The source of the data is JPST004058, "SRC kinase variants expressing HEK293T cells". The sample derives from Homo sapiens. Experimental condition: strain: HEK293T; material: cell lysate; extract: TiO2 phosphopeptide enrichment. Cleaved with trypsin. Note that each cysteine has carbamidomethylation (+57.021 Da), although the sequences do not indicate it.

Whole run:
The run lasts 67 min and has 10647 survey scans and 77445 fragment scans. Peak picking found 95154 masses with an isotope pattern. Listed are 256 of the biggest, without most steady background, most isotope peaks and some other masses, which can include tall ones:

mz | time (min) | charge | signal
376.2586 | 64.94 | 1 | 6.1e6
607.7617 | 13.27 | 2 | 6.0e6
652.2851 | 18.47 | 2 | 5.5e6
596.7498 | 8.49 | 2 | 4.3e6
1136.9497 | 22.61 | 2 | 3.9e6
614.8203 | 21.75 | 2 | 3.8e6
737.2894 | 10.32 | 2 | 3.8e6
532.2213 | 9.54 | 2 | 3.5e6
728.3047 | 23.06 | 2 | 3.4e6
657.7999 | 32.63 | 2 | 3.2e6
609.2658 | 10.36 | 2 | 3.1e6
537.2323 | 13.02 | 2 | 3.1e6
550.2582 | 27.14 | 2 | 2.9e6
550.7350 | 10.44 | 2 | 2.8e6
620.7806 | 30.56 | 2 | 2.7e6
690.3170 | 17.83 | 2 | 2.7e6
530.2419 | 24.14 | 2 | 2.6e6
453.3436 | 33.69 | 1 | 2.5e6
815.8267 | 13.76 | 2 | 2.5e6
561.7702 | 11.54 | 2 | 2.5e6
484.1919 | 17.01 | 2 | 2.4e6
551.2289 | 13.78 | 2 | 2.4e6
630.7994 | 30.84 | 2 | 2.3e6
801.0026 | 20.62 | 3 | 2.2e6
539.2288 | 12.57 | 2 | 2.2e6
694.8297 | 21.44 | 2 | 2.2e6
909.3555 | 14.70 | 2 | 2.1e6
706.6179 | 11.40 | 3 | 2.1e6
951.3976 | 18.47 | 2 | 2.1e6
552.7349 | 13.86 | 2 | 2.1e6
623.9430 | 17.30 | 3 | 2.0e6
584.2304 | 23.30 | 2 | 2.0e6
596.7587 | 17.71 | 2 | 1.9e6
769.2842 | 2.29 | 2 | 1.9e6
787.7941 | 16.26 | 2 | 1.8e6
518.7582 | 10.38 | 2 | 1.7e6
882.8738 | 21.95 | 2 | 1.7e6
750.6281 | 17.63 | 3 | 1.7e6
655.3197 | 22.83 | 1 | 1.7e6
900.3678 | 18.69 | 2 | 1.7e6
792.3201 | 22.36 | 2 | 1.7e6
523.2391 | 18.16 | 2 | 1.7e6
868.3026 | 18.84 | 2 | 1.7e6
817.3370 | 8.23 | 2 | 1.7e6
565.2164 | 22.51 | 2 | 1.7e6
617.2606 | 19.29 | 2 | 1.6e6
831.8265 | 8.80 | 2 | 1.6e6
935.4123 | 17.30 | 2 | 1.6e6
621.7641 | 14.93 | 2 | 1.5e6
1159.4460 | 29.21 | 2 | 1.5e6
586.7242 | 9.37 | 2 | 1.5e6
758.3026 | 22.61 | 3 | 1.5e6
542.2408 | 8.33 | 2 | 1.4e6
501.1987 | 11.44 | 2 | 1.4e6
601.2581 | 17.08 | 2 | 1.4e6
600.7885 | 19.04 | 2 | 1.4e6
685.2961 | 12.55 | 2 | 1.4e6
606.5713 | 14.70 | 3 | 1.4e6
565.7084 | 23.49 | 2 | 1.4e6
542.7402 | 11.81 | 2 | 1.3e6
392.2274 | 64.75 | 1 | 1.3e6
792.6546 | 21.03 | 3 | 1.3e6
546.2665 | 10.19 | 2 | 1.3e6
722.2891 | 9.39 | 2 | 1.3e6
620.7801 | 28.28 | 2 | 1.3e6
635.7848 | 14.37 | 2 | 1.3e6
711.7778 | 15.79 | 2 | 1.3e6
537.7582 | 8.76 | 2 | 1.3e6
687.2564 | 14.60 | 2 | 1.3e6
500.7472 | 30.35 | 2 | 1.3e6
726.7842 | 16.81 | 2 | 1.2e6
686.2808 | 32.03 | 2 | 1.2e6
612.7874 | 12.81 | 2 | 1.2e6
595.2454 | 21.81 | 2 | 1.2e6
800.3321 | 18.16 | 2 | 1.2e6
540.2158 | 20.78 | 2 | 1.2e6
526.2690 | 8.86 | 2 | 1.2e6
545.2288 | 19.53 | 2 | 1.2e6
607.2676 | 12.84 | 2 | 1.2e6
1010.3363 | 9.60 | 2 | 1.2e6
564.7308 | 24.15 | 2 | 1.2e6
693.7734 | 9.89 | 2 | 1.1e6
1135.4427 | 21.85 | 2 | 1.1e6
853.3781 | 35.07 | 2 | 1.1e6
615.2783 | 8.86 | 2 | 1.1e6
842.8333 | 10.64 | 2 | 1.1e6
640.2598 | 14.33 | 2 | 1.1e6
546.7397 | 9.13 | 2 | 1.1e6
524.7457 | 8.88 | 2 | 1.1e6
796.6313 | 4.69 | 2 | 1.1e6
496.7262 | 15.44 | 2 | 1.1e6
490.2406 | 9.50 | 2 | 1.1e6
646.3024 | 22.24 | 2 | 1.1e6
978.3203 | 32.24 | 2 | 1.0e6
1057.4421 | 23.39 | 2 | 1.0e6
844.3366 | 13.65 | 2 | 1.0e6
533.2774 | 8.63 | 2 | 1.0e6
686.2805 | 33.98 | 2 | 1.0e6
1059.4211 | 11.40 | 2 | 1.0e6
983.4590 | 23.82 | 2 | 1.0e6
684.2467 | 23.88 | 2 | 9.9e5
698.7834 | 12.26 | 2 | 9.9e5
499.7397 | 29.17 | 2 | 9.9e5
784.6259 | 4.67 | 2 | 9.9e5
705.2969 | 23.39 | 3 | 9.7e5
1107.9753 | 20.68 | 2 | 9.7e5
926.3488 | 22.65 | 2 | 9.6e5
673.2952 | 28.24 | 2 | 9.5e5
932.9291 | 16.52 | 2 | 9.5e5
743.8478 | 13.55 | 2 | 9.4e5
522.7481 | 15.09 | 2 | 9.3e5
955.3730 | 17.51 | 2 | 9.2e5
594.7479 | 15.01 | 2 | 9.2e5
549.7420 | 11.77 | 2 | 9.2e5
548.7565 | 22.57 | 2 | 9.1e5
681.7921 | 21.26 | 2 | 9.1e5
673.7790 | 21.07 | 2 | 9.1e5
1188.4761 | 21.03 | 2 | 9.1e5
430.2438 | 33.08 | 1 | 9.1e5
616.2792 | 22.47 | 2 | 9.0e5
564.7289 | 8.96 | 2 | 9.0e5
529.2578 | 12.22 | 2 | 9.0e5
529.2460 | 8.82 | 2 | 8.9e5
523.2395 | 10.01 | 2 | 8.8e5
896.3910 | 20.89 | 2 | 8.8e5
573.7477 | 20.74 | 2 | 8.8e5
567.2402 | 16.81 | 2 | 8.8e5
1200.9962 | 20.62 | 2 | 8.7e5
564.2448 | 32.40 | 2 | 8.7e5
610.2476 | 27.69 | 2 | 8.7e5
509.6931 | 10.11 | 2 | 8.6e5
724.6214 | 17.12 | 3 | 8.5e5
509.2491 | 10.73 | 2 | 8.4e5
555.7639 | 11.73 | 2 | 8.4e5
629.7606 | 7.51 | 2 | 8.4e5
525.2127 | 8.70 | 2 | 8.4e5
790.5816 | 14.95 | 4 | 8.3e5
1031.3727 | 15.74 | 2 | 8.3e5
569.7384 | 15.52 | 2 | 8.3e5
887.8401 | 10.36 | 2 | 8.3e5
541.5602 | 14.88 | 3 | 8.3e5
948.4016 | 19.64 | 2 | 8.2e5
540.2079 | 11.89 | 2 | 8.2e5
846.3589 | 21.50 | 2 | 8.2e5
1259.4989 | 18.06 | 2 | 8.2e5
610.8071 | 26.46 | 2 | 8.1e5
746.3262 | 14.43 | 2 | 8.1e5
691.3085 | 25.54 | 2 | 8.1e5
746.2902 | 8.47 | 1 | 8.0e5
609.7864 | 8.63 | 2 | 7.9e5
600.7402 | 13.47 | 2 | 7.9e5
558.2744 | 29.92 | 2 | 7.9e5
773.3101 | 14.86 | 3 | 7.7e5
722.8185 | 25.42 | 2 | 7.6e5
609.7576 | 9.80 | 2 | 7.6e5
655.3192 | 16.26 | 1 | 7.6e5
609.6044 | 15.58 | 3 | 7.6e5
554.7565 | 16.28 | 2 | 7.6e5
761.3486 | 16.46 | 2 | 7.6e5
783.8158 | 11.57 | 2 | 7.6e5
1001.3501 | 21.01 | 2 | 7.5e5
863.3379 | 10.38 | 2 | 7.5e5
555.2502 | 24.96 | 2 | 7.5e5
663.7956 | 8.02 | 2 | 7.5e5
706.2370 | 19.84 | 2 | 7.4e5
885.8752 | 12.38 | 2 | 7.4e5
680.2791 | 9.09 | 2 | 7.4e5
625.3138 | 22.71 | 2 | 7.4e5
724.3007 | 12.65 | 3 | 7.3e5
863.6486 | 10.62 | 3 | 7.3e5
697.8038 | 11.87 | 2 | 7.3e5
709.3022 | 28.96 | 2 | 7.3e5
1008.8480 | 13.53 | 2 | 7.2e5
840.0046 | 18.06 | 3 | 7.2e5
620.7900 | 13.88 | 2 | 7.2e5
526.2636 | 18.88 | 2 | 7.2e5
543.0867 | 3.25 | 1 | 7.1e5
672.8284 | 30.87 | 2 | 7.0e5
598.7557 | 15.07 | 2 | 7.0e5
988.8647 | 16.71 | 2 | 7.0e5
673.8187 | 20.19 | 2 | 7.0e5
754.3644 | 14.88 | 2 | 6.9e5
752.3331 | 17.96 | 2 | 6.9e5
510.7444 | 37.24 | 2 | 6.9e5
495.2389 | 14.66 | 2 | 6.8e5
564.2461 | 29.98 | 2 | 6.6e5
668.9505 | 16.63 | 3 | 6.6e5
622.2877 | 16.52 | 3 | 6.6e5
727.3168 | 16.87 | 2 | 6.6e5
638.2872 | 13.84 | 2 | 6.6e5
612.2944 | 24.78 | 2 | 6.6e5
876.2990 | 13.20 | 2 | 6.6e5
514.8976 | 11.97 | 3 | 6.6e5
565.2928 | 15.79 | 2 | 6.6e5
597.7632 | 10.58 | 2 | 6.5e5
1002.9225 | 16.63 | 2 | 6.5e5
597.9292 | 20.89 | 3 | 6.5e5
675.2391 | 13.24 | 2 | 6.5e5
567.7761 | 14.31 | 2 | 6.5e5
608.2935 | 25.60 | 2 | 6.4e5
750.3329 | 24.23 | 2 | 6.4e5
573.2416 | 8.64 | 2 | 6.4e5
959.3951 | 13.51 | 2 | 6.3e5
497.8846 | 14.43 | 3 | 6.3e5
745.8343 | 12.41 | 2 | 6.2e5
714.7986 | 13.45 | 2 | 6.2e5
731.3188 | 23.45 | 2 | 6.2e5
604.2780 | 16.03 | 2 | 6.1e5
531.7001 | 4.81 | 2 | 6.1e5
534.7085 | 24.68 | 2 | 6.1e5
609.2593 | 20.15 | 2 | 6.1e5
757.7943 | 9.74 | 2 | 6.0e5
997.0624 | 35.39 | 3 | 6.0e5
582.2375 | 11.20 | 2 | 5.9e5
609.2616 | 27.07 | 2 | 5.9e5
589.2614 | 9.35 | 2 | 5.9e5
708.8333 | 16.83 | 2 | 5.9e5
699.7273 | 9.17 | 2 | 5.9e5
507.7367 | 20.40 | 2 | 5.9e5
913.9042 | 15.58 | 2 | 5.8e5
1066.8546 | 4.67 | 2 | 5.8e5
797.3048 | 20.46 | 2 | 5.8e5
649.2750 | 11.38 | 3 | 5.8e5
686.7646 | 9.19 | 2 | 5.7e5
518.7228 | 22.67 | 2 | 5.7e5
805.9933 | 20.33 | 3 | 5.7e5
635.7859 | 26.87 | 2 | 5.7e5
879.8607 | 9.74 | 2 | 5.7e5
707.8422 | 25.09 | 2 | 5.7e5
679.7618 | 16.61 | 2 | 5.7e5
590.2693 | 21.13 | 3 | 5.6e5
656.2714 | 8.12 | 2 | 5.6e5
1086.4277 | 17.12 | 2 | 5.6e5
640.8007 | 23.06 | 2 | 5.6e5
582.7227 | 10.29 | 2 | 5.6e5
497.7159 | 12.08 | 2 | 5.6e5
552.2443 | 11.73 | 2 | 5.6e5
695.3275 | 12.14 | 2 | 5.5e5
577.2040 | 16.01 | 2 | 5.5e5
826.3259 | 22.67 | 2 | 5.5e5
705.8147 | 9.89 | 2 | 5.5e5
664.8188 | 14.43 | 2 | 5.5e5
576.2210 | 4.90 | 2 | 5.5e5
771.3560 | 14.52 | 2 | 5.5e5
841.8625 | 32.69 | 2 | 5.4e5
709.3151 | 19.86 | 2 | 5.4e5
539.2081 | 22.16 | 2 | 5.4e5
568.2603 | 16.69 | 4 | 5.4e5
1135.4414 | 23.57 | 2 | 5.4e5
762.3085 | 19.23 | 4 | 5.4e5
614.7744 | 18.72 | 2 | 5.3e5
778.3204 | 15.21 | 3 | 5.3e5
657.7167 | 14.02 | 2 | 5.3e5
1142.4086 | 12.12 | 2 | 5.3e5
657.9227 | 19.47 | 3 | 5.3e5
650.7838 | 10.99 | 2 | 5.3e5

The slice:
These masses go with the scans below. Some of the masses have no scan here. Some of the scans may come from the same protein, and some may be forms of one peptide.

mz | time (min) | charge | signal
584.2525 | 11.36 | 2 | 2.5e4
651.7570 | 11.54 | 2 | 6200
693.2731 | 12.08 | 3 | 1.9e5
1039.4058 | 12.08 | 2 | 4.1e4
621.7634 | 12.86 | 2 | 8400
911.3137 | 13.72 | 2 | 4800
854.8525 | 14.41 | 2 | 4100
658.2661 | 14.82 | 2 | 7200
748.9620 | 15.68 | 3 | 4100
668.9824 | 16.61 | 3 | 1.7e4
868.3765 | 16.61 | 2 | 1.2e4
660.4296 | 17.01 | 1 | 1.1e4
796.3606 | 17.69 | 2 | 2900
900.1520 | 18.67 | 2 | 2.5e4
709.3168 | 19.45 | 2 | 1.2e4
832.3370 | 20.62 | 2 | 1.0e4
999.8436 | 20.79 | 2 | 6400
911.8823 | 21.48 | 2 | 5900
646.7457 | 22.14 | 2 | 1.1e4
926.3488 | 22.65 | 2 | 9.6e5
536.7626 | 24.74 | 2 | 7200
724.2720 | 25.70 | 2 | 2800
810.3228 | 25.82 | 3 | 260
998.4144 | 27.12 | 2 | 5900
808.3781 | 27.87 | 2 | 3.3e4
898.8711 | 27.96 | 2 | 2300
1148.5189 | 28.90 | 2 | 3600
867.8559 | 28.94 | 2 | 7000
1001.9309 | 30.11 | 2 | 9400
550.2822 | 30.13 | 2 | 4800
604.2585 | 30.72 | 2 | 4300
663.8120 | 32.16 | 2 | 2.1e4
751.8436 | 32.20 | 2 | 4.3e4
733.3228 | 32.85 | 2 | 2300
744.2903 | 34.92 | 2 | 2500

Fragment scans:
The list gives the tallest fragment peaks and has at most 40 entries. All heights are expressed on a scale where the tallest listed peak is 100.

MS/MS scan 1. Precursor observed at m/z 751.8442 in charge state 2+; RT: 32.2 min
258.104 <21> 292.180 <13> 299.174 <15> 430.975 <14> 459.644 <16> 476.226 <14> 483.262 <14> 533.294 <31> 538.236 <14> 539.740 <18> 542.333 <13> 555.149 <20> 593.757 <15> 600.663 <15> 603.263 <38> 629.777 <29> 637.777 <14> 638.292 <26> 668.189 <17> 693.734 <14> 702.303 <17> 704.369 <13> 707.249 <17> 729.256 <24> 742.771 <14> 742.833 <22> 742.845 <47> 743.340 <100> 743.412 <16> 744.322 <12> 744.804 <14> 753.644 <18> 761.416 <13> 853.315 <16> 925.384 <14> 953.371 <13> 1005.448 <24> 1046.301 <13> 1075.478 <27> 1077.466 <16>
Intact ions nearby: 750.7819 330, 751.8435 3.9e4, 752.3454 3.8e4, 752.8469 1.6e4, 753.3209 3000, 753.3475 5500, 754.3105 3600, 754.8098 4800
Match: QVAEAY(+79.97)EVLSDAK, fairly confident
Protein: DnaJ homolog subfamily B member 6 (DNAJB6, O75190) (or a close relative)
Peak labels: p-NH3^2 743.340, y5 533.294, y11-NH3^2 629.777, y9 1075.478, y11^2 638.292, p-H2O^2 742.833, y7-H2O 743.412, b7-H2O 853.315, b3 299.174, y10-H2O^2 593.757, y9^2 538.236, b8-NH3 953.371, y7 761.416

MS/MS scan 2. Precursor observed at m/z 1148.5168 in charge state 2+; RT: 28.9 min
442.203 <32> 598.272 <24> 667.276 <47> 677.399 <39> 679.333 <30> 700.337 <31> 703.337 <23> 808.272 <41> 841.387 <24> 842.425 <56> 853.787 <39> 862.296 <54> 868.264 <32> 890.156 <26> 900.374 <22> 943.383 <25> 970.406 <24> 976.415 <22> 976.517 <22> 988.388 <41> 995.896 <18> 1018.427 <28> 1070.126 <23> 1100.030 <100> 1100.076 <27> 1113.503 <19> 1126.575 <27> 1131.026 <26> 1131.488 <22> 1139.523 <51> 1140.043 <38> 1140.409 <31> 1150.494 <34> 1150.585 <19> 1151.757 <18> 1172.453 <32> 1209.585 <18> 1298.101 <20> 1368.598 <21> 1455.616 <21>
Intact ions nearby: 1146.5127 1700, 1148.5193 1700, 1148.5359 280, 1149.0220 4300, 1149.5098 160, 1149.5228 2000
Match: QQTQQVQSPVDSATMS(+79.97)PVER, fairly confident
Protein: Isoform 2 of Ras GTPase-activating protein nGAP (RASAL2, Q9UJF2-2) (or a close relative)
Peak labels: p-H2O^2 1139.523, y5 667.276, y10 1172.453, y6-H3PO4 700.337, y13-H3PO4^2 679.333, y8 970.406, y12 1368.598, y13 1455.616

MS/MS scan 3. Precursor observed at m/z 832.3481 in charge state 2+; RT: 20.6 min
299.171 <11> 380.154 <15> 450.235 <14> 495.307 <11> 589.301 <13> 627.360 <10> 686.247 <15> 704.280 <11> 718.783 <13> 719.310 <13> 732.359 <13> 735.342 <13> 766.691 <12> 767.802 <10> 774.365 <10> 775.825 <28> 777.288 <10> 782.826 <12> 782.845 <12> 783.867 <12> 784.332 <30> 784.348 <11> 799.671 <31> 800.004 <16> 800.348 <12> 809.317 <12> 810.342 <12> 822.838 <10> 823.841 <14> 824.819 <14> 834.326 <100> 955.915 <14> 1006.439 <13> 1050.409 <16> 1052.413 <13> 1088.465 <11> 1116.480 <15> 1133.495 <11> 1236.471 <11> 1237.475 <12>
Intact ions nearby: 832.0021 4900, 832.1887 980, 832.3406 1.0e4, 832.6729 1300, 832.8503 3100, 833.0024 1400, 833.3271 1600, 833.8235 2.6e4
Match: NLAEDASSTEAAGGY(+79.97)K, tentative; else NLAEDASS(+79.97)TEAAGGYK, doubtful; else NLAEDAS(+79.97)STEAAGGYK, doubtful; else NLAEDASST(+79.97)EAAGGYK, doubtful
The fragments leave the site open.
Protein: Rho guanine nucleotide exchange factor 11 (ARHGEF11, O15085)
Peak labels, taking the likeliest candidate: y10 1050.409, p-NH3^2 823.841, y14^2 718.783, y12+i 1237.475, y12 1236.471, b3 299.171

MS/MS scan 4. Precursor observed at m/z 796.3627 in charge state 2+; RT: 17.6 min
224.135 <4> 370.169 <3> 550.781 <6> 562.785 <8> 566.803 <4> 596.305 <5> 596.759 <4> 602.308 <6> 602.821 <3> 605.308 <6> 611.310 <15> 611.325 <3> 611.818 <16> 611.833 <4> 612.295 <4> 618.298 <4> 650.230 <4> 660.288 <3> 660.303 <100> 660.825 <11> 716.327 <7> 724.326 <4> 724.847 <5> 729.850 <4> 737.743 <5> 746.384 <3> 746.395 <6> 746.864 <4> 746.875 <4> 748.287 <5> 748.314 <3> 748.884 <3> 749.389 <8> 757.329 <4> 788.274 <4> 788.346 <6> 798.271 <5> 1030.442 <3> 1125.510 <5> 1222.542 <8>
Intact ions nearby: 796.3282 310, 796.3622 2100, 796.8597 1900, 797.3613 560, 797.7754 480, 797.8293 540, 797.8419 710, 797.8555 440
Match: GSQPPPAAES(+79.97)QSSLR, doubtful; else GSQPPPAAESQSS(+79.97)LR, doubtful; else GSQPPPAAESQS(+79.97)SLR, doubtful
The fragments leave the site open.
Protein: Band 4.1-like protein 2 (EPB41L2, O43491)
Peak labels, taking the likeliest candidate: y12^2 660.303, y12-H3PO4^2+i 611.818, y12-H3PO4^2 611.310, y11-H3PO4^2 562.785, y11 1222.542, y10 1125.510, y13^2 724.326, b7-NH3 618.298, y6 757.329, b4 370.169

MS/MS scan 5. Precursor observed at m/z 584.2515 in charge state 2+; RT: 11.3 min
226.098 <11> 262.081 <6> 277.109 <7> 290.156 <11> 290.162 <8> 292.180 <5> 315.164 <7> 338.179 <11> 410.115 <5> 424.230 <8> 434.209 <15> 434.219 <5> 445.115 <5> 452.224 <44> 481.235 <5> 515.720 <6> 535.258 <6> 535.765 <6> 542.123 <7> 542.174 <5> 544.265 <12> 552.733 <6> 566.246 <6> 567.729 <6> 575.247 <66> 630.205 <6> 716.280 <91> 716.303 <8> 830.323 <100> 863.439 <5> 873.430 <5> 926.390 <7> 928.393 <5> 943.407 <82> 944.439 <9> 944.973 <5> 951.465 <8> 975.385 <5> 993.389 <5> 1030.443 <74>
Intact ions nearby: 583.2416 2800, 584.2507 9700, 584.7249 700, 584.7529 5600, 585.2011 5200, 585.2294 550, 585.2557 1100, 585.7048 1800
Match: HSINPY(+79.97)SNR, confident
Protein: DNA fragmentation factor subunit beta (DFFB, O76075)
Peak labels: y6 830.323, y5 716.280, y7 943.407, y8 1030.443, p-H2O^2 575.247, b4 452.224, b3 338.179, a4 424.230, y7-NH3 926.390, y8^2 515.720, p-H3PO4^2 535.258, b8-H2O 975.385, int. Y(+79.97)SN 445.115, b8 993.389, b4-H2O 434.219

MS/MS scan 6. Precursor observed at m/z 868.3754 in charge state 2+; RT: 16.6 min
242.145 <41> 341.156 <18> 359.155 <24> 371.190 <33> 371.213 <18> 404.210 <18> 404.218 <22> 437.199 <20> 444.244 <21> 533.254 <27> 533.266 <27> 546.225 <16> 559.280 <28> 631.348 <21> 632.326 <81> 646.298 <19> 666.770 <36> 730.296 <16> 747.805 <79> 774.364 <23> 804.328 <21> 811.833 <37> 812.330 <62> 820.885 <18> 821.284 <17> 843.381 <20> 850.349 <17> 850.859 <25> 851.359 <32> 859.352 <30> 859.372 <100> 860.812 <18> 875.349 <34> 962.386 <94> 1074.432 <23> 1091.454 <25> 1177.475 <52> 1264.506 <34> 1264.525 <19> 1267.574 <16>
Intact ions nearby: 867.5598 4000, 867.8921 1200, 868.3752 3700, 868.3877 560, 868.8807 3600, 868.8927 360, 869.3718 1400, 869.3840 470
Match: LQETSSQSY(+79.97)VEEQK, confident
Protein: Protein KRI1 homolog (KRI1, Q8N9T8)
Peak labels: p-H2O^2 859.372, y7 962.386, y5 632.326, y12^2 747.805, y13^2+i 812.330, y9 1177.475, y13^2 811.833, y6 875.349, y10 1264.506, b3 371.190, b5 559.280, y4 533.254, int. QET 359.155, b7 774.364, b8-H2O 843.381, b6 646.298, y3 404.210

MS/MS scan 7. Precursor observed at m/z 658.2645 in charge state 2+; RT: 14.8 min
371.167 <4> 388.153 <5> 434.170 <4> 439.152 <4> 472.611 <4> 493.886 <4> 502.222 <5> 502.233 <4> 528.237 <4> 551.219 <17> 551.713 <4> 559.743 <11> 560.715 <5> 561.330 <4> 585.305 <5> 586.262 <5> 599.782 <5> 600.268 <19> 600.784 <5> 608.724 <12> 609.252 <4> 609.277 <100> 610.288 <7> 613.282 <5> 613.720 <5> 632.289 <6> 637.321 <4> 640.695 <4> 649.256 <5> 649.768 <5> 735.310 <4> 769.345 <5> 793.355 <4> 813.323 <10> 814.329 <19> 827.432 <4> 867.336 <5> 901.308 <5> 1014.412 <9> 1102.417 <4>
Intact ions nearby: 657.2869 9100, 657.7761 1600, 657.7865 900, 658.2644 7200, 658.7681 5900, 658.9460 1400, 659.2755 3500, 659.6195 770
Match: VDSFHES(+79.97)TEGK, leaning; else VDSFHEST(+79.97)EGK, doubtful
The fragments leave the site open.
Protein: U4/U6 small nuclear ribonucleoprotein Prp31 (PRPF31, Q8WWY3)
Peak labels, taking the likeliest candidate: p-H3PO4^2 609.277, y9^2 551.219, y10^2 608.724, y10-H3PO4^2 559.743, y8 1014.412, y6-H3PO4 632.289, p-H2O^2 649.256, b5 586.262, y7 867.336, p-NH3^2 649.768, y7-H3PO4 769.345, y9-H3PO4^2 502.233, y7^2 434.170

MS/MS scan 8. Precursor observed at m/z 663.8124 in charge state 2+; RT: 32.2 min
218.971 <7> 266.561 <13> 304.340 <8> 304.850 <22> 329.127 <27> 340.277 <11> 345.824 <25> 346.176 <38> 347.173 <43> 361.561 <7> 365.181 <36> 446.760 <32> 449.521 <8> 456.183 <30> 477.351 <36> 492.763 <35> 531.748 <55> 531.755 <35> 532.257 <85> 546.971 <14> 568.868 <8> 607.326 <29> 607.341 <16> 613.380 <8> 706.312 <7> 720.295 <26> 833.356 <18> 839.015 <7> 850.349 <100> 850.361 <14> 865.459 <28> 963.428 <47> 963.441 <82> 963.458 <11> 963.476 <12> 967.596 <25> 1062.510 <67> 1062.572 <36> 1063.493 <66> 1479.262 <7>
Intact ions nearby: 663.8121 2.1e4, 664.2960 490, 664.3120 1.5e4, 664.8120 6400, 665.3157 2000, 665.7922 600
Match: YTVIY(+79.97)PYTAR, fairly confident
Protein: SH3 and PX domain-containing protein 2B (SH3PXD2B, A1X283)
Peak labels: y6 850.349, y8 1062.510, y7 963.428, b3-H2O 346.176, y8^2 531.755, y5 607.326, b5 720.295

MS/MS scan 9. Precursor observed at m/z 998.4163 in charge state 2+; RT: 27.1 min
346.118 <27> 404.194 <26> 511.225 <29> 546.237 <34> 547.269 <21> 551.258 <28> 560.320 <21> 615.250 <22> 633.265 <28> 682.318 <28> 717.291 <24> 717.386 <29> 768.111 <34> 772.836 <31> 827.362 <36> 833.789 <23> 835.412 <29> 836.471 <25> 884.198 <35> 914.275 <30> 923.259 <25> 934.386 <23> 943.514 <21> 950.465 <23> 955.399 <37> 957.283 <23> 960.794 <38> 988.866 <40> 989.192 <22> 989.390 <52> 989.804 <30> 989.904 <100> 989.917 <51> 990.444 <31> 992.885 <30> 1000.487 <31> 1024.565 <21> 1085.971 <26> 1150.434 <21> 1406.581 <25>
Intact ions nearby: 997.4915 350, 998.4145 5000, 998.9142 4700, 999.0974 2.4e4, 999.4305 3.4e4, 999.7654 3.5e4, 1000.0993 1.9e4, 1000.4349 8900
Match: LSCGQSPY(+79.97)TETTTWER, doubtful; else LSCGQSPYTETT(+79.97)TWER, doubtful; else LSCGQSPYTET(+79.97)TTWER, doubtful; else LSCGQSPYTETTT(+79.97)WER, doubtful
The fragments leave the site open.
Protein: Isoform 2 of Ras GTPase-activating protein nGAP (RASAL2, Q9UJF2-2), if the peptide is right
Peak labels, taking the likeliest candidate: p-NH3^2 989.904, p-H2O^2 989.390, b5 546.237, b6 633.265, int. CGQ 346.118, y11-NH3^2 717.291, b6-H2O 615.250

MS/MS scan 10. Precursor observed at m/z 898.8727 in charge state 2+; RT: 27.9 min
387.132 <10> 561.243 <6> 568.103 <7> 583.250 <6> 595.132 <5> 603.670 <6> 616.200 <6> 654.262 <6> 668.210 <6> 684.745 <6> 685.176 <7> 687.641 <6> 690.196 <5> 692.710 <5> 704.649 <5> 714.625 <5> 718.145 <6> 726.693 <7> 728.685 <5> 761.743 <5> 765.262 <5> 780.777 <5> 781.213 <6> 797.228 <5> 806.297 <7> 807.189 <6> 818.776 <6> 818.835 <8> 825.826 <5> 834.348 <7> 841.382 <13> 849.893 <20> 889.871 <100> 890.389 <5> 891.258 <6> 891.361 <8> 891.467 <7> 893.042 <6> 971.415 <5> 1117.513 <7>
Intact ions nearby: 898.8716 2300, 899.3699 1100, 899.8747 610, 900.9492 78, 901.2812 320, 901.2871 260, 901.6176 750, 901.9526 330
Match: EPCITPSGIT(+79.97)Y(+79.97)DRK, doubtful; else EPCITPS(+79.97)GITY(+79.97)DRK, doubtful; else EPCIT(+79.97)PSGITY(+79.97)DRK, doubtful; else EPCIT(+79.97)PSGIT(+79.97)YDRK, doubtful
The fragments leave the site open.
Protein: E3 ubiquitin-protein ligase CHIP (STUB1, Q9UNE7), if the peptide is right
Peak labels, taking the likeliest candidate: p-H2O^2 889.871, p-H3PO4^2 849.893, b3 387.132, y13^2 834.348, b5-H2O 583.250, b13^2 825.826

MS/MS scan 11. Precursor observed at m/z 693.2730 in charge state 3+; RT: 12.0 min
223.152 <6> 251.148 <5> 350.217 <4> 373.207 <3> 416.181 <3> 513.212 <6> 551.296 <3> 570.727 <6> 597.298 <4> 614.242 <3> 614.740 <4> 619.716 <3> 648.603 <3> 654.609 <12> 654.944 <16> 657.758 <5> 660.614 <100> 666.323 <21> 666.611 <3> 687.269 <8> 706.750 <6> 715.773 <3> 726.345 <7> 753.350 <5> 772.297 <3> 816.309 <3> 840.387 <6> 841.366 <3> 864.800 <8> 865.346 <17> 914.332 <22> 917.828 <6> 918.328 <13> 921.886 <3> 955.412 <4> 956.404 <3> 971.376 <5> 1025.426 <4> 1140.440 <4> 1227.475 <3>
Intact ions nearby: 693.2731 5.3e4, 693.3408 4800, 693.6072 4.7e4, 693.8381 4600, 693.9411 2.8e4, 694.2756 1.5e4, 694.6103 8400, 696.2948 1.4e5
Match: HIVSNDSSDS(+79.97)DDESHEPK, confident
Protein: Cytosolic phospholipase A2 (PLA2G4A, P47712)
Peak labels: p-H3PO4^3 660.614, y16^2 914.332, b6 666.323, y16-H3PO4^2 865.346, b16^2+i 918.328, p-H2O^3 687.269, y15^2 864.800, y6 726.345, b8 840.387, y10-H3PO4^2 570.727, a2 223.152, y9-H3PO4^2 513.212, b16^2 917.828, y12^2 706.750, b2 251.148, y12-H3PO4^2 657.758, b7 753.350, b3 350.217, y9-H3PO4 1025.426, b9 955.412, y11-H3PO4^2+i 614.740, y10-H3PO4 1140.440, y5 597.298, y11-H3PO4 1227.475, b5 551.296, y3 373.207, y11-H3PO4^2 614.242, y8 956.404, y17-H3PO4^2 921.886, int. VSND 416.181, y10^2 619.716, y14-H3PO4^2 772.297, y7 841.366

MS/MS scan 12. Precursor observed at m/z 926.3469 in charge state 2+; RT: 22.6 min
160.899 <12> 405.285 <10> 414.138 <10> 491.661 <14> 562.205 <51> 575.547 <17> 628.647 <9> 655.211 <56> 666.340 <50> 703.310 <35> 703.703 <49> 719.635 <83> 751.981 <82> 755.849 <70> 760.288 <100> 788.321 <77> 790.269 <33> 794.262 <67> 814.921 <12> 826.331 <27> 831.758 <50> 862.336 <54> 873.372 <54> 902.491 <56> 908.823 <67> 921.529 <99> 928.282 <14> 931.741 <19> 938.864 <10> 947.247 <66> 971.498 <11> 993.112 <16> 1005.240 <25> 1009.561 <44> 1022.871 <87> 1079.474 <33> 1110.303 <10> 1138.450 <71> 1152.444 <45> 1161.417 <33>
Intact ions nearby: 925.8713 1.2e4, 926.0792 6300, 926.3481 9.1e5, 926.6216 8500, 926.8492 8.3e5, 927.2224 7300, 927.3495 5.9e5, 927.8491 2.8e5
Match: unassigned

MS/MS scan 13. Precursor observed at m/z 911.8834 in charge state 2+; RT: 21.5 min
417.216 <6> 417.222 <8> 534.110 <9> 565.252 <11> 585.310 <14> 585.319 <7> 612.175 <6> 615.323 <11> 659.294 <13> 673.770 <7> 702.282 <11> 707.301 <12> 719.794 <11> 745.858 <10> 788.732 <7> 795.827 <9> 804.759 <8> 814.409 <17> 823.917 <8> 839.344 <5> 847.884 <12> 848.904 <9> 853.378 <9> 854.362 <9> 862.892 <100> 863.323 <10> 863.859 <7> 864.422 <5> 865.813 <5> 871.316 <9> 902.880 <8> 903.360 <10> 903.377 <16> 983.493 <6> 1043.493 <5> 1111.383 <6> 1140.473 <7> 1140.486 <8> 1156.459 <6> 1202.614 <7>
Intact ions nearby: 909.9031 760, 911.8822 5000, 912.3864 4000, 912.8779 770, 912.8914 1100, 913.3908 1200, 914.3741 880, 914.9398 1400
Match: FLESPSRS(+79.97)SS(+79.97)PANQR, doubtful; else FLESPS(+79.97)RSSS(+79.97)PANQR, doubtful; else FLES(+79.97)PSRSSS(+79.97)PANQR, doubtful; else FLESPSRSS(+79.97)S(+79.97)PANQR, doubtful
The fragments leave the site open.
Protein: YEATS domain-containing protein 2 (YEATS2, Q9ULM3), if the peptide is right
Peak labels, taking the likeliest candidate: p-H3PO4^2 862.892, p-H2O^2+i 903.377, y5 585.310, p-NH3^2 903.360, y3 417.222, p-H2O^2 902.880, y11^2 673.770, b10-H3PO4 1140.473, y7 839.344

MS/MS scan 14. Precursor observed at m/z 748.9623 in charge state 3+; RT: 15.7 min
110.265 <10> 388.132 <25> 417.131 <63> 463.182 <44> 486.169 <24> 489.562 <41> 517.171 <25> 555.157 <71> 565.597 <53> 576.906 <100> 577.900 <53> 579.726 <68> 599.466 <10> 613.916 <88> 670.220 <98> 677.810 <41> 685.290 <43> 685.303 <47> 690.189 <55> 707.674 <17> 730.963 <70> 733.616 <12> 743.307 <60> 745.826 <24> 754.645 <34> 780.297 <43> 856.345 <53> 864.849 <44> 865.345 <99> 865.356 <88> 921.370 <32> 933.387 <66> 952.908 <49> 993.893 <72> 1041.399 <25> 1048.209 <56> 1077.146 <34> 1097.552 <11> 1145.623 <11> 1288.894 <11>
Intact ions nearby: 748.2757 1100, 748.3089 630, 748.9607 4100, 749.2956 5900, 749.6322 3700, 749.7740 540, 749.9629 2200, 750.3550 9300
Match: EEEEPM(+15.99)DTSSVTHTEHY(+79.97)K, tentative
Protein: Heterogeneous nuclear ribonucleoprotein R (HNRNPR, O43390), if the peptide is right
Peak labels: y14^2+i 865.356, y16^2 993.893, y14-NH3^2 856.345, y14^2 864.849, y11^2 685.290, b4 517.171, b3 388.132

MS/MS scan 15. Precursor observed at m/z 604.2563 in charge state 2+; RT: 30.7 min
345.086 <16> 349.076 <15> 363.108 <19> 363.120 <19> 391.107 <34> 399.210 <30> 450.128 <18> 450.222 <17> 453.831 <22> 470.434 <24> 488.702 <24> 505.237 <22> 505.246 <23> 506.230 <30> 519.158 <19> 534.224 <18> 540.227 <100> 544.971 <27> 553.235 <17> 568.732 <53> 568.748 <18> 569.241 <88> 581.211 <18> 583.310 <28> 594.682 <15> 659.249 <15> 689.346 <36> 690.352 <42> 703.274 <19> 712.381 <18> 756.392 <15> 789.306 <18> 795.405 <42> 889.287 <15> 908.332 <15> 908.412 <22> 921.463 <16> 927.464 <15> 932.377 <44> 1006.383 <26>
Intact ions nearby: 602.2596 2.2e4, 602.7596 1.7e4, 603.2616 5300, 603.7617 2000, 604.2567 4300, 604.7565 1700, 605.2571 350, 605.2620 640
Match: AGFY(+79.97)ALGEGDK, confident
Protein: E3 ubiquitin-protein ligase XIAP (XIAP, P98170)
Peak labels: y9^2 540.227, y10^2 568.732, y8 932.377, y7 689.346, b6 703.274, b4 519.158

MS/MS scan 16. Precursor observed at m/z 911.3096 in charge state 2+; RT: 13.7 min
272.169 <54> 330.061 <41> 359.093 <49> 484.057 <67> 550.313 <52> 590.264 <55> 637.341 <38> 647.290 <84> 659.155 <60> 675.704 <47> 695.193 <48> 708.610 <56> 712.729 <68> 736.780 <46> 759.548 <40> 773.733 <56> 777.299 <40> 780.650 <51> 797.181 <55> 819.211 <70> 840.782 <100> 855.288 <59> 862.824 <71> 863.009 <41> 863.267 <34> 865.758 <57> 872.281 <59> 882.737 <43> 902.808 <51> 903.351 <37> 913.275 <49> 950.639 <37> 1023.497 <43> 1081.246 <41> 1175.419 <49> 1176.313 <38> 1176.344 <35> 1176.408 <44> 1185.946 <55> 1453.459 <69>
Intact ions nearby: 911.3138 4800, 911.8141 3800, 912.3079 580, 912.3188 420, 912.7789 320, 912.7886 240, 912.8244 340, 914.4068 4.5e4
Match: GDQCCYSHS(+79.97)PPT(+79.97)PR, doubtful; else GDQCCYS(+79.97)HSPPT(+79.97)PR, doubtful; else GDQCCY(+79.97)SHSPPT(+79.97)PR, doubtful; else GDQCCY(+79.97)SHS(+79.97)PPTPR, doubtful
The fragments leave the site open.
Protein: tRNA (guanine(26)-N(2))-dimethyltransferase (TRMT1, Q9NXH9), if the peptide is right
Peak labels, taking the likeliest candidate: y5 647.290, y2 272.169, p-NH3^2 902.808

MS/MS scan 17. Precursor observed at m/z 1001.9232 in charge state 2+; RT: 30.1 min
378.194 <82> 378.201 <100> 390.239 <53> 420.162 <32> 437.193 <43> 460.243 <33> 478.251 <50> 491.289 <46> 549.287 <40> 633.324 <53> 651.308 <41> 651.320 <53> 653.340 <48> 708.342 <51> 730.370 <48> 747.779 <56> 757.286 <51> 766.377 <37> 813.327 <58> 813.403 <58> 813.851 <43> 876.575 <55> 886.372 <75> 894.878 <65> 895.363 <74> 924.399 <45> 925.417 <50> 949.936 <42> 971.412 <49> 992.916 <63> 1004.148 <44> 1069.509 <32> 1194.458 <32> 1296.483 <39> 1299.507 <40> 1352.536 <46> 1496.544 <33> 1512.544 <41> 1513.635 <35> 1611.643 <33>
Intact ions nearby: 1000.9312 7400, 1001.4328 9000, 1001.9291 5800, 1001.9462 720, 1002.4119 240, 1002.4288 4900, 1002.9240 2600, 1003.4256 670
Match: TLYLCGTDEY(+79.97)GTATETK, confident
Protein: Methionine--tRNA ligase, cytoplasmic (MARS1, P56192)
Peak labels: b3 378.201, p-H2O^2 992.916, y14^2 813.327, y13-H2O^2 747.779, int. LYL 390.239, b5 651.320, b6 708.342, y4 478.251, b4 491.289, y12 1352.536, b8 924.399, y13 1512.544, y5 549.287, b10 1296.483, y4-H2O 460.243, y10 1194.458

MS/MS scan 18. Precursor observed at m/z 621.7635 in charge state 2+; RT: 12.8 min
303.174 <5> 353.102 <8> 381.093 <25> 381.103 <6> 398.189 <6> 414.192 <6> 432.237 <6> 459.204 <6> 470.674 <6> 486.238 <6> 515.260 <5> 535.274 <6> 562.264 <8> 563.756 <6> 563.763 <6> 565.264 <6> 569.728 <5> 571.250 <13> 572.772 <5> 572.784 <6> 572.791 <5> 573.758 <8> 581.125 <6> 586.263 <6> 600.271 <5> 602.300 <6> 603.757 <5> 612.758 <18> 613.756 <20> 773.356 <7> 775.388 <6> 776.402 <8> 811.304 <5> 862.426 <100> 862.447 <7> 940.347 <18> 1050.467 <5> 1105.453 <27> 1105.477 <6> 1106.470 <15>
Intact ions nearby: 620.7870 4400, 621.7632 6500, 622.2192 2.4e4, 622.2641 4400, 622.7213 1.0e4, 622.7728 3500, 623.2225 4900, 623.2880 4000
Match: HY(+79.97)STLEEQR, confident
Protein: Golgin subfamily A member 1 (GOLGA1, Q92805)
Peak labels: y7 862.426, y8 1105.453, b2 381.093, p-H2O^2 612.758, b7 940.347, a2 353.102, b7^2 470.674, y6 775.388, y2 303.174, b6 811.304, p-H3PO4^2 572.772

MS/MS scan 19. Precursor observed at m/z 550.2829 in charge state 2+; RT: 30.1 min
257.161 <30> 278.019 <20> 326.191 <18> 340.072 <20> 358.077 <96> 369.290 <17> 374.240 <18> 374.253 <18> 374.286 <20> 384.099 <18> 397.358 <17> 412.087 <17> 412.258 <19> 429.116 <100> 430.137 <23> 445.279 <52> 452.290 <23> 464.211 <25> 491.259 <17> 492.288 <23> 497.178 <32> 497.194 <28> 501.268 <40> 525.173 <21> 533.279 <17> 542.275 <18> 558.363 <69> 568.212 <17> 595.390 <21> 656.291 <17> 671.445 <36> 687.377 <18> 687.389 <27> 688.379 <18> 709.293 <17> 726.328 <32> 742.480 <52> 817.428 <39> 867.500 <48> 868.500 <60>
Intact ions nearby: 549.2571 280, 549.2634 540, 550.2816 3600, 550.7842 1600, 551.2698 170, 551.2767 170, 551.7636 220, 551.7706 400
Match: Y(+79.97)NALLAVQK, confident
Protein: V-type proton ATPase subunit H (ATP6V1H, Q9UI12)
Peak labels: b3 429.116, b2 358.077, y5 558.363, y4 445.279, y7 742.480, y6 671.445, b6 726.328, y2-H2O 257.161, b4-NH3 525.173, b2-H2O 340.072, int. NALL 412.258, y3 374.240, b3-NH3 412.087, b6-NH3 709.293

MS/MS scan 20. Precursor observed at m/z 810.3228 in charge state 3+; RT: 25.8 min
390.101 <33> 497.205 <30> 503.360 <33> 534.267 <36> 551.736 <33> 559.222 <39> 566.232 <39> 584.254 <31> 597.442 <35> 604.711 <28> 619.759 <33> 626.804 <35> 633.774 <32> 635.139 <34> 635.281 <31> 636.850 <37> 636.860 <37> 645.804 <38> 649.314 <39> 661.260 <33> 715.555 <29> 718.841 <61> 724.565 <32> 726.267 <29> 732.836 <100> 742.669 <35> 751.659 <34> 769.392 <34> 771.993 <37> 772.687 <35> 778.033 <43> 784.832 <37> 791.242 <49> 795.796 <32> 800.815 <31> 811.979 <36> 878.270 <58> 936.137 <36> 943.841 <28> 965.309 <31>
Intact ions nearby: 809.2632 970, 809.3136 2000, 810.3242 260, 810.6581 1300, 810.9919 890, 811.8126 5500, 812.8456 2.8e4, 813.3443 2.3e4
Match: DLLHSEGSENEGPVSSSSS(+79.97)DCR, doubtful; else DLLHSEGSENEGPVSSSS(+79.97)SDCR, doubtful; else DLLHSEGSENEGPVSSS(+79.97)SSDCR, doubtful
The fragments leave the site open.
Protein: Serine/threonine-protein phosphatase 4 regulatory subunit 2 (PPP4R2, Q9NY27), if the peptide is right
Peak labels, taking the likeliest candidate: b14^2 732.836, y7 878.270, y6 791.242, y14^2 795.796, y8 965.309

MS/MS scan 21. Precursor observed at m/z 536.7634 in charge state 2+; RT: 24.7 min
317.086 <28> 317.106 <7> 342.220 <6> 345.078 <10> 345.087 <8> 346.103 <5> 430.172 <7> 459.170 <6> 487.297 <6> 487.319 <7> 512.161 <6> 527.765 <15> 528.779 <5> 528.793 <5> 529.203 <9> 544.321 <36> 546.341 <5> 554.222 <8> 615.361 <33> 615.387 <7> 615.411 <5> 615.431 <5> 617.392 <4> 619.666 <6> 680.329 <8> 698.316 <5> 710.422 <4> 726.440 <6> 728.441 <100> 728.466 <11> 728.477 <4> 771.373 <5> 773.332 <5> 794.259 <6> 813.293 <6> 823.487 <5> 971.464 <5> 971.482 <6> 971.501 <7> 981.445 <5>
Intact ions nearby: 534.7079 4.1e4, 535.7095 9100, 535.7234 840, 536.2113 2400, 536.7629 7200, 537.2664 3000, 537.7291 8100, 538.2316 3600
Match: TY(+79.97)LAGQIAR, fairly confident
Protein: 28S rRNA (uridine-N(3))-methyltransferase (SPOUT1, Q5T280)
Peak labels: y7 728.441, y5 544.321, y6 615.361, a2 317.086, p-H2O^2 527.765, b4 529.203, b2 345.087, a3 430.172, y4 487.297, y3-NH3 342.220, y8 971.464

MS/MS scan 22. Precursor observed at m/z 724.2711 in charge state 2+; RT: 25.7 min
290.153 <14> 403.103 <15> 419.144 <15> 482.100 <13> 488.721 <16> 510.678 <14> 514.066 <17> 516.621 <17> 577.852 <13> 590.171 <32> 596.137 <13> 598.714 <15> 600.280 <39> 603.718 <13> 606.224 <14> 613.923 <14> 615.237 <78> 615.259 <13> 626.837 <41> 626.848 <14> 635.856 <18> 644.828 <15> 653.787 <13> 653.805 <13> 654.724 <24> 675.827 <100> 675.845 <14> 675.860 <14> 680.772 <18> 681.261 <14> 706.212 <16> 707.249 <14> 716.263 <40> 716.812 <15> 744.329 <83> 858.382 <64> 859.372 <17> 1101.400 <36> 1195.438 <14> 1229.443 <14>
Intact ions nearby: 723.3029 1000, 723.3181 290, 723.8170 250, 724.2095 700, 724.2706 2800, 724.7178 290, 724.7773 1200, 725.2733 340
Match: SMQY(+79.97)NGSYFDR, confident
Protein: DNA fragmentation factor subunit beta (DFFB, O76075)
Peak labels: y6 744.329, y9^2 615.237, y7 858.382, y4 600.280, y8 1101.400, b4 590.171, y9 1229.443, y9-H2O^2 606.224

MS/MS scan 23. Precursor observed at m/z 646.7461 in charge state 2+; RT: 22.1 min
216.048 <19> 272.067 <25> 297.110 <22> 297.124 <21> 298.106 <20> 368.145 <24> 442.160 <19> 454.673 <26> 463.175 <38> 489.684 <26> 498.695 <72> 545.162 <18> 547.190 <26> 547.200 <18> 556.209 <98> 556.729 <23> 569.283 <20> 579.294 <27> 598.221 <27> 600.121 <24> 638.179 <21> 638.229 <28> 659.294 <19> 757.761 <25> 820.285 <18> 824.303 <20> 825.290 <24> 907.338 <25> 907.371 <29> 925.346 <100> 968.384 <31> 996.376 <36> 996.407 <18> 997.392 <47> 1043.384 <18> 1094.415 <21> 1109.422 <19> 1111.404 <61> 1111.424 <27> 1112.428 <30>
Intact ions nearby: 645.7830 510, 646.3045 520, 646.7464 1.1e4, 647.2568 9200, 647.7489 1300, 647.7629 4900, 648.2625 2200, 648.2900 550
Match: GLHGTDY(+79.97)TADY, fairly confident
Protein: Importin-13 (IPO13, O94829)
Peak labels: b8 925.346, b10^2 556.209, b9^2 498.695, b10 1111.404, b8^2 463.175, b9 996.376, a9 968.384, p-NH3^2 638.229, b9-H2O^2 489.684, b8-H2O 907.338, y3 368.145, y2 297.110, b7 824.303, b10-H2O^2 547.200

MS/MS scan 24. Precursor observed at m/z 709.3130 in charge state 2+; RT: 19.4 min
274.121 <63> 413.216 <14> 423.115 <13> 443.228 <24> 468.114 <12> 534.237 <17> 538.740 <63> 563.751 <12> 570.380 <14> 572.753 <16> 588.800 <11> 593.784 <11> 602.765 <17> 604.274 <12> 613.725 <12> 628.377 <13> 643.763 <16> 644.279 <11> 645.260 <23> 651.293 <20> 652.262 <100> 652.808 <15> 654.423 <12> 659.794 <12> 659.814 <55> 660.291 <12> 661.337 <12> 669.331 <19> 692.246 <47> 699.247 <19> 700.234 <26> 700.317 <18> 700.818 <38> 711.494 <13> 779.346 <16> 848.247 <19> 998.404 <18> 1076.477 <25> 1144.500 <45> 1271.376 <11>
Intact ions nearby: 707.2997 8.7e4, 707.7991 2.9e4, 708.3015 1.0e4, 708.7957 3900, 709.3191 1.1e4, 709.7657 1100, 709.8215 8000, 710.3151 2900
Match: LCDSY(+79.97)EIRPGK, tentative
Protein: Heterogeneous nuclear ribonucleoprotein R (HNRNPR, O43390), if the peptide is right
Peak labels: b2 274.121, y9 1144.500, b6 848.247, y9^2 572.753, y10-H2O^2 643.763, y9-H2O^2 563.751

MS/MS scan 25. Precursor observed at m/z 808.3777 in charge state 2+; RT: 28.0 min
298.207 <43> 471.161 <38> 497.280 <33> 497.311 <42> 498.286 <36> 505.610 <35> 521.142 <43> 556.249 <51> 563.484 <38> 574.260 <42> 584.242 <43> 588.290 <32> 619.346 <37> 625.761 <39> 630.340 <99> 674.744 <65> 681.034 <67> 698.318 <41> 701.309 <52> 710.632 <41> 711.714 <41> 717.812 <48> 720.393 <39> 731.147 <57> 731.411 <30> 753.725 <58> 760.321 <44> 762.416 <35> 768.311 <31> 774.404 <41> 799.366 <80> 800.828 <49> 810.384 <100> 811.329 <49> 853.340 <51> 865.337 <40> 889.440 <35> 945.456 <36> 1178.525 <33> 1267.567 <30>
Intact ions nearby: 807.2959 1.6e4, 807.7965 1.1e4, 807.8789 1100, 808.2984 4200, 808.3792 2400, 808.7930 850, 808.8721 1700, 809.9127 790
Match: IY(+79.97)NISGNGSPLADSK, fairly confident
Protein: Borealin (CDCA8, Q53HL2)
Peak labels: y6 630.340, p-H2O^2 799.366, a4 556.249, b4 584.242, y8 774.404, b3 471.161, y10 945.456, b11-H2O 1178.525, b12 1267.567

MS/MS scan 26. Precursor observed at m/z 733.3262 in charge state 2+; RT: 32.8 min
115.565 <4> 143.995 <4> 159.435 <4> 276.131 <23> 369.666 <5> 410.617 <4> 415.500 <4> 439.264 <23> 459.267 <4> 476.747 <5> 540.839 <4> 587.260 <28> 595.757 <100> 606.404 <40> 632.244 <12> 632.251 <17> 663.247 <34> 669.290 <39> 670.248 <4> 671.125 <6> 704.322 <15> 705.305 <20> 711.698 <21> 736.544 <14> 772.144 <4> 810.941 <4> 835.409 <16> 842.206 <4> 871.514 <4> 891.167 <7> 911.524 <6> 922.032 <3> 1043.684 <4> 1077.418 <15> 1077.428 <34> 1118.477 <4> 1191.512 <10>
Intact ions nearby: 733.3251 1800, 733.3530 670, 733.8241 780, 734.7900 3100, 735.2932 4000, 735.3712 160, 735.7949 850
Match: AGFLY(+79.97)TGEGDTVR, fairly confident
Protein: E3 ubiquitin-protein ligase XIAP (XIAP, P98170)
Peak labels: y10^2 595.757, y11^2 669.290, y9 1077.428, b3 276.131, b5 632.251

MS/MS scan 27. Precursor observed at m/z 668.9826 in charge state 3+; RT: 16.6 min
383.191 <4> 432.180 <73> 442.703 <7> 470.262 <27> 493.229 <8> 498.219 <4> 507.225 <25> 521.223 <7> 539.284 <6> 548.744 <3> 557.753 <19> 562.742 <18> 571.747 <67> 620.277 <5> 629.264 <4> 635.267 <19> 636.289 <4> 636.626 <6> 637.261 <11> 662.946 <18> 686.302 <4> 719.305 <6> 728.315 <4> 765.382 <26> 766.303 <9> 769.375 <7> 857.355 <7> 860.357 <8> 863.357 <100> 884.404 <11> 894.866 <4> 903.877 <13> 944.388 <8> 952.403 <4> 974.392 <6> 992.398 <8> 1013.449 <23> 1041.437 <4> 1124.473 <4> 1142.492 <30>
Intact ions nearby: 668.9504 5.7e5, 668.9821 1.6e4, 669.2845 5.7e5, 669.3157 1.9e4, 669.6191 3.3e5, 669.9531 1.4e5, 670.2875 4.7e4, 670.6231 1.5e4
Match: RELCSLPATNTET(+79.97)HPAK, tentative; else RELCSLPATNT(+79.97)ETHPAK, doubtful
The fragments leave the site open.
Protein: Protein TESPA1 (TESPA1, A2RU30), if the peptide is right
Peak labels, taking the likeliest candidate: y7 863.357, y7^2 432.180, y7-H3PO4 765.382, b5-NH3 629.264, y7-H3PO4^2 383.191

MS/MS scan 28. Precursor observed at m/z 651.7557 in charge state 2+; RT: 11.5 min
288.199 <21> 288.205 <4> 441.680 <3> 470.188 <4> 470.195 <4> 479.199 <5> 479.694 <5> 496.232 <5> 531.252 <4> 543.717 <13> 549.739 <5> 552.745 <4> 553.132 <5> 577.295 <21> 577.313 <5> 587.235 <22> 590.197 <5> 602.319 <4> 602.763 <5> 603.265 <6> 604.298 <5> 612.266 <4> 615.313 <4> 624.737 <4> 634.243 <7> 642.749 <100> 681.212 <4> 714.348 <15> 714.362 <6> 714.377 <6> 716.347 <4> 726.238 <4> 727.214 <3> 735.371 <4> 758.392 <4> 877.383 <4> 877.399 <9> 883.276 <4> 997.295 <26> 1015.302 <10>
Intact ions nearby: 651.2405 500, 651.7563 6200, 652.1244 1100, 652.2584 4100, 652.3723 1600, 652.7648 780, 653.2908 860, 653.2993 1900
Match: ESEY(+79.97)HSSDLR, confident
Protein: Centrosome-associated protein ALMS1 (ALMS1, Q8TCU4)
Peak labels: p-H2O^2 642.749, b8-H2O 997.295, y9^2 587.235, y5 577.295, y6 714.348, y8^2 543.717, b8 1015.302, p-H3PO4^2+i 603.265, y7^2 479.199, p-H3PO4^2 602.763, y7-H2O^2 470.188, y2 288.205

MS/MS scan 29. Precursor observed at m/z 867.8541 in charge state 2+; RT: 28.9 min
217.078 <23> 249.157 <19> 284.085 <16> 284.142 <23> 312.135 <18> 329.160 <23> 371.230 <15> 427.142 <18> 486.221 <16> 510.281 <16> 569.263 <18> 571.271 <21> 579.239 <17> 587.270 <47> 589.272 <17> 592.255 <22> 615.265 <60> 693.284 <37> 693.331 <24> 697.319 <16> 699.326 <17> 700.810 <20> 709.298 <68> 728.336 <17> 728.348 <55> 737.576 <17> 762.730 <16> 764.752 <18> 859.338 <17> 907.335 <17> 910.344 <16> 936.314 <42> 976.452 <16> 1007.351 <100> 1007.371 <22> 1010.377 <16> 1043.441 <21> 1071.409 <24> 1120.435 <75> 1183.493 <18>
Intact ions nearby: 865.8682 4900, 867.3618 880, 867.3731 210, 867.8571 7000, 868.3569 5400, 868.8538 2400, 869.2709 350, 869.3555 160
Match: EAEDGIIAY(+79.97)DDCGVK, fairly confident
Protein: Cold shock domain-containing protein E1 (CSDE1, O75534)
Peak labels: y8 1007.351, y9 1120.435, b6 615.265, b7 728.348, a6 587.270, y7 936.314, y6 693.284, b4-H2O 427.142, p-NH3^2 859.338

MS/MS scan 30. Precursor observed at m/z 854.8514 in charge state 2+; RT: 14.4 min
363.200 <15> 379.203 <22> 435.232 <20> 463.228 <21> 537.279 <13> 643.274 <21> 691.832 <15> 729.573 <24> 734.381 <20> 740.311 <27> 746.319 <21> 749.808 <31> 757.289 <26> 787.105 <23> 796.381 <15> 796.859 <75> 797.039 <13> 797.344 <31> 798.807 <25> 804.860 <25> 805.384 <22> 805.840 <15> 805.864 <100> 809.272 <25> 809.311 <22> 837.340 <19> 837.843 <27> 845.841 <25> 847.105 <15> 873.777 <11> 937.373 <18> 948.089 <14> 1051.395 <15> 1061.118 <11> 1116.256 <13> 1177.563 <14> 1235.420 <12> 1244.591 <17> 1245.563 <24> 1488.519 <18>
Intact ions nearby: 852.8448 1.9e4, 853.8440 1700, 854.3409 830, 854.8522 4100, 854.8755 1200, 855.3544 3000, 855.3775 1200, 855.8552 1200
Match: no reliable match

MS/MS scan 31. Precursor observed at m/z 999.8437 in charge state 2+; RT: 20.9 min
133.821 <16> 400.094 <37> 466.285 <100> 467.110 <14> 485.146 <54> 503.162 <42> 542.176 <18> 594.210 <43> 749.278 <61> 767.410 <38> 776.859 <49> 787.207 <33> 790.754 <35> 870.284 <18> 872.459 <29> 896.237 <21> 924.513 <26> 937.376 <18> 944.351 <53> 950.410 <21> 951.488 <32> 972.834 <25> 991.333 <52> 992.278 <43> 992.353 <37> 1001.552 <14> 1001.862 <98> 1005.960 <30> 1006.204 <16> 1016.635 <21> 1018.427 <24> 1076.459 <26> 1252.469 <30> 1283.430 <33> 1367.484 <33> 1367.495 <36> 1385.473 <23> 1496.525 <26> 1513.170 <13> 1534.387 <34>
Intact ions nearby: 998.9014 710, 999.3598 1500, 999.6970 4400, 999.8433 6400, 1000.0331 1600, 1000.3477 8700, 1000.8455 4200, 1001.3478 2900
Match: STAY(+79.97)EDY(+79.97)Y(+79.97)YHPPPR, doubtful; else STAY(+79.97)EDY(+79.97)YY(+79.97)HPPPR, doubtful; else STAY(+79.97)EDYY(+79.97)Y(+79.97)HPPPR, doubtful
The fragments leave the site open.
Protein: Heterogeneous nuclear ribonucleoprotein R (HNRNPR, O43390), if the peptide is right
Peak labels, taking the likeliest candidate: y4 466.285, b4-H2O 485.146, p-NH3^2 991.333, b4 503.162, y9 1367.484, y8 1252.469, y10 1496.525, y11^2 870.284

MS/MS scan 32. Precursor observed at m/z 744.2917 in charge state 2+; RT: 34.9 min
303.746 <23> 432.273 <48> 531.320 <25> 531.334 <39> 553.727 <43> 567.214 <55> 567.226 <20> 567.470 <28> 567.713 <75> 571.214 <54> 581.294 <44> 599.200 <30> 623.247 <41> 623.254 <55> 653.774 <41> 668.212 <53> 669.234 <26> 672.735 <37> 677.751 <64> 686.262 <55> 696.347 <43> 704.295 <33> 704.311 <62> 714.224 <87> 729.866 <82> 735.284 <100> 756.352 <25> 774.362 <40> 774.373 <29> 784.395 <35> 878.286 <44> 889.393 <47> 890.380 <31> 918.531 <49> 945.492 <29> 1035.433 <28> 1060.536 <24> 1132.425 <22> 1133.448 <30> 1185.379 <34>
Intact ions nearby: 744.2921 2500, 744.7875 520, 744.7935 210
Match: (-17.03)-QMLY(+79.97)DY(+79.97)VERK, confident
Protein: DNA polymerase delta subunit 3 (POLD3, Q15054)
Peak labels: p-H2O^2 735.284, b5 714.224, y8^2 623.254, y6 889.393, y5 774.362, b8 1185.379, b4 599.200, y4 531.320, y5-H2O 756.352, y7 1132.425

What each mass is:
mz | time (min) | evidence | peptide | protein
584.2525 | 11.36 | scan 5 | HSINPY(+79.97)SNR | DFFB
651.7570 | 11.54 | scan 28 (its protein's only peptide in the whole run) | ESEY(+79.97)HSSDLR | ALMS1 (rests on one peptide)
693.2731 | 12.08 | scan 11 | HIVSNDSSDS(+79.97)DDESHEPK | PLA2G4A
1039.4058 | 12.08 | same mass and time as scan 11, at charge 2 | HIVSNDSSDS(+79.97)DDESHEPK | PLA2G4A
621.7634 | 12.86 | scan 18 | HY(+79.97)STLEEQR | GOLGA1
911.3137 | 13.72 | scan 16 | GDQCCYSHS(+79.97)PPT(+79.97)PR (only a guess) | TRMT1, if the peptide is right
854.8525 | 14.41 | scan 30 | unknown | -
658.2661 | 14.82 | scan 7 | VDSFHES(+79.97)TEGK (site uncertain) | PRPF31
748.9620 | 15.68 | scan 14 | EEEEPM(+15.99)DTSSVTHTEHY(+79.97)K (uncertain) | HNRNPR, if the peptide is right
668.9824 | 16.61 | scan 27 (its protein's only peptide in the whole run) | RELCSLPATNTET(+79.97)HPAK (only a guess) | TESPA1, if the peptide is right (rests on one peptide)
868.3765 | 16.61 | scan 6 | LQETSSQSY(+79.97)VEEQK | KRI1
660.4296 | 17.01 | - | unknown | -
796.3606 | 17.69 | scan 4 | GSQPPPAAES(+79.97)QSSLR (site uncertain) | EPB41L2
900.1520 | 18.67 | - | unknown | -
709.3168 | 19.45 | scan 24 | LCDSY(+79.97)EIRPGK (uncertain) | HNRNPR, if the peptide is right
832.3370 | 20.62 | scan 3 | NLAEDASSTEAAGGY(+79.97)K (site uncertain) | ARHGEF11
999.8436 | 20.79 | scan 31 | STAY(+79.97)EDY(+79.97)Y(+79.97)YHPPPR (only a guess) | HNRNPR, if the peptide is right
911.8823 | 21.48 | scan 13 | FLESPSRS(+79.97)SS(+79.97)PANQR (only a guess) | YEATS2, if the peptide is right
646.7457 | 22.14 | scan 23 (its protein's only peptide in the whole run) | GLHGTDY(+79.97)TADY | IPO13 (rests on one peptide)
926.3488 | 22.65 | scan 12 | unknown | -
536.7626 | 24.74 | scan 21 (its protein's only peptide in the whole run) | TY(+79.97)LAGQIAR | SPOUT1 (rests on one peptide)
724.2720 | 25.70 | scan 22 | SMQY(+79.97)NGSYFDR | DFFB
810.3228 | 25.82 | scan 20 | DLLHSEGSENEGPVSSSSS(+79.97)DCR (only a guess) | PPP4R2, if the peptide is right
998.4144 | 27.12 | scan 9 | LSCGQSPY(+79.97)TETTTWER (only a guess) | RASAL2, if the peptide is right
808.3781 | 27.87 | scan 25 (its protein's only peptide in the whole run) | IY(+79.97)NISGNGSPLADSK | CDCA8 (rests on one peptide)
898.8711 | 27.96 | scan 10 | EPCITPSGIT(+79.97)Y(+79.97)DRK (only a guess) | STUB1, if the peptide is right
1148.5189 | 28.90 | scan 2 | QQTQQVQSPVDSATMS(+79.97)PVER | RASAL2 (or a close relative)
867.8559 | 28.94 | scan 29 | EAEDGIIAY(+79.97)DDCGVK | CSDE1
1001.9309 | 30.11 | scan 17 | TLYLCGTDEY(+79.97)GTATETK | MARS1
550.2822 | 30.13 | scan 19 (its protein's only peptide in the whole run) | Y(+79.97)NALLAVQK | ATP6V1H (rests on one peptide)
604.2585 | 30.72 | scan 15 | AGFY(+79.97)ALGEGDK | XIAP
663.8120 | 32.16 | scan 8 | YTVIY(+79.97)PYTAR | SH3PXD2B
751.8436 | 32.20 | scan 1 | QVAEAY(+79.97)EVLSDAK | DNAJB6 (or a close relative)
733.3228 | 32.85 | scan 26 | AGFLY(+79.97)TGEGDTVR | XIAP
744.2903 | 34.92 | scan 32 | (-17.03)-QMLY(+79.97)DY(+79.97)VERK | POLD3

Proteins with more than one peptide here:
- Scans 5 and 22: 2 peptides of DNA fragmentation factor subunit beta (DFFB, O76075). These scans cover residues 199-209 and 239-247 of its 338 residues.
- Scans 15 and 26: 2 peptides of E3 ubiquitin-protein ligase XIAP (XIAP, P98170). These scans cover residues 50-62 and 287-297 of its 497 residues.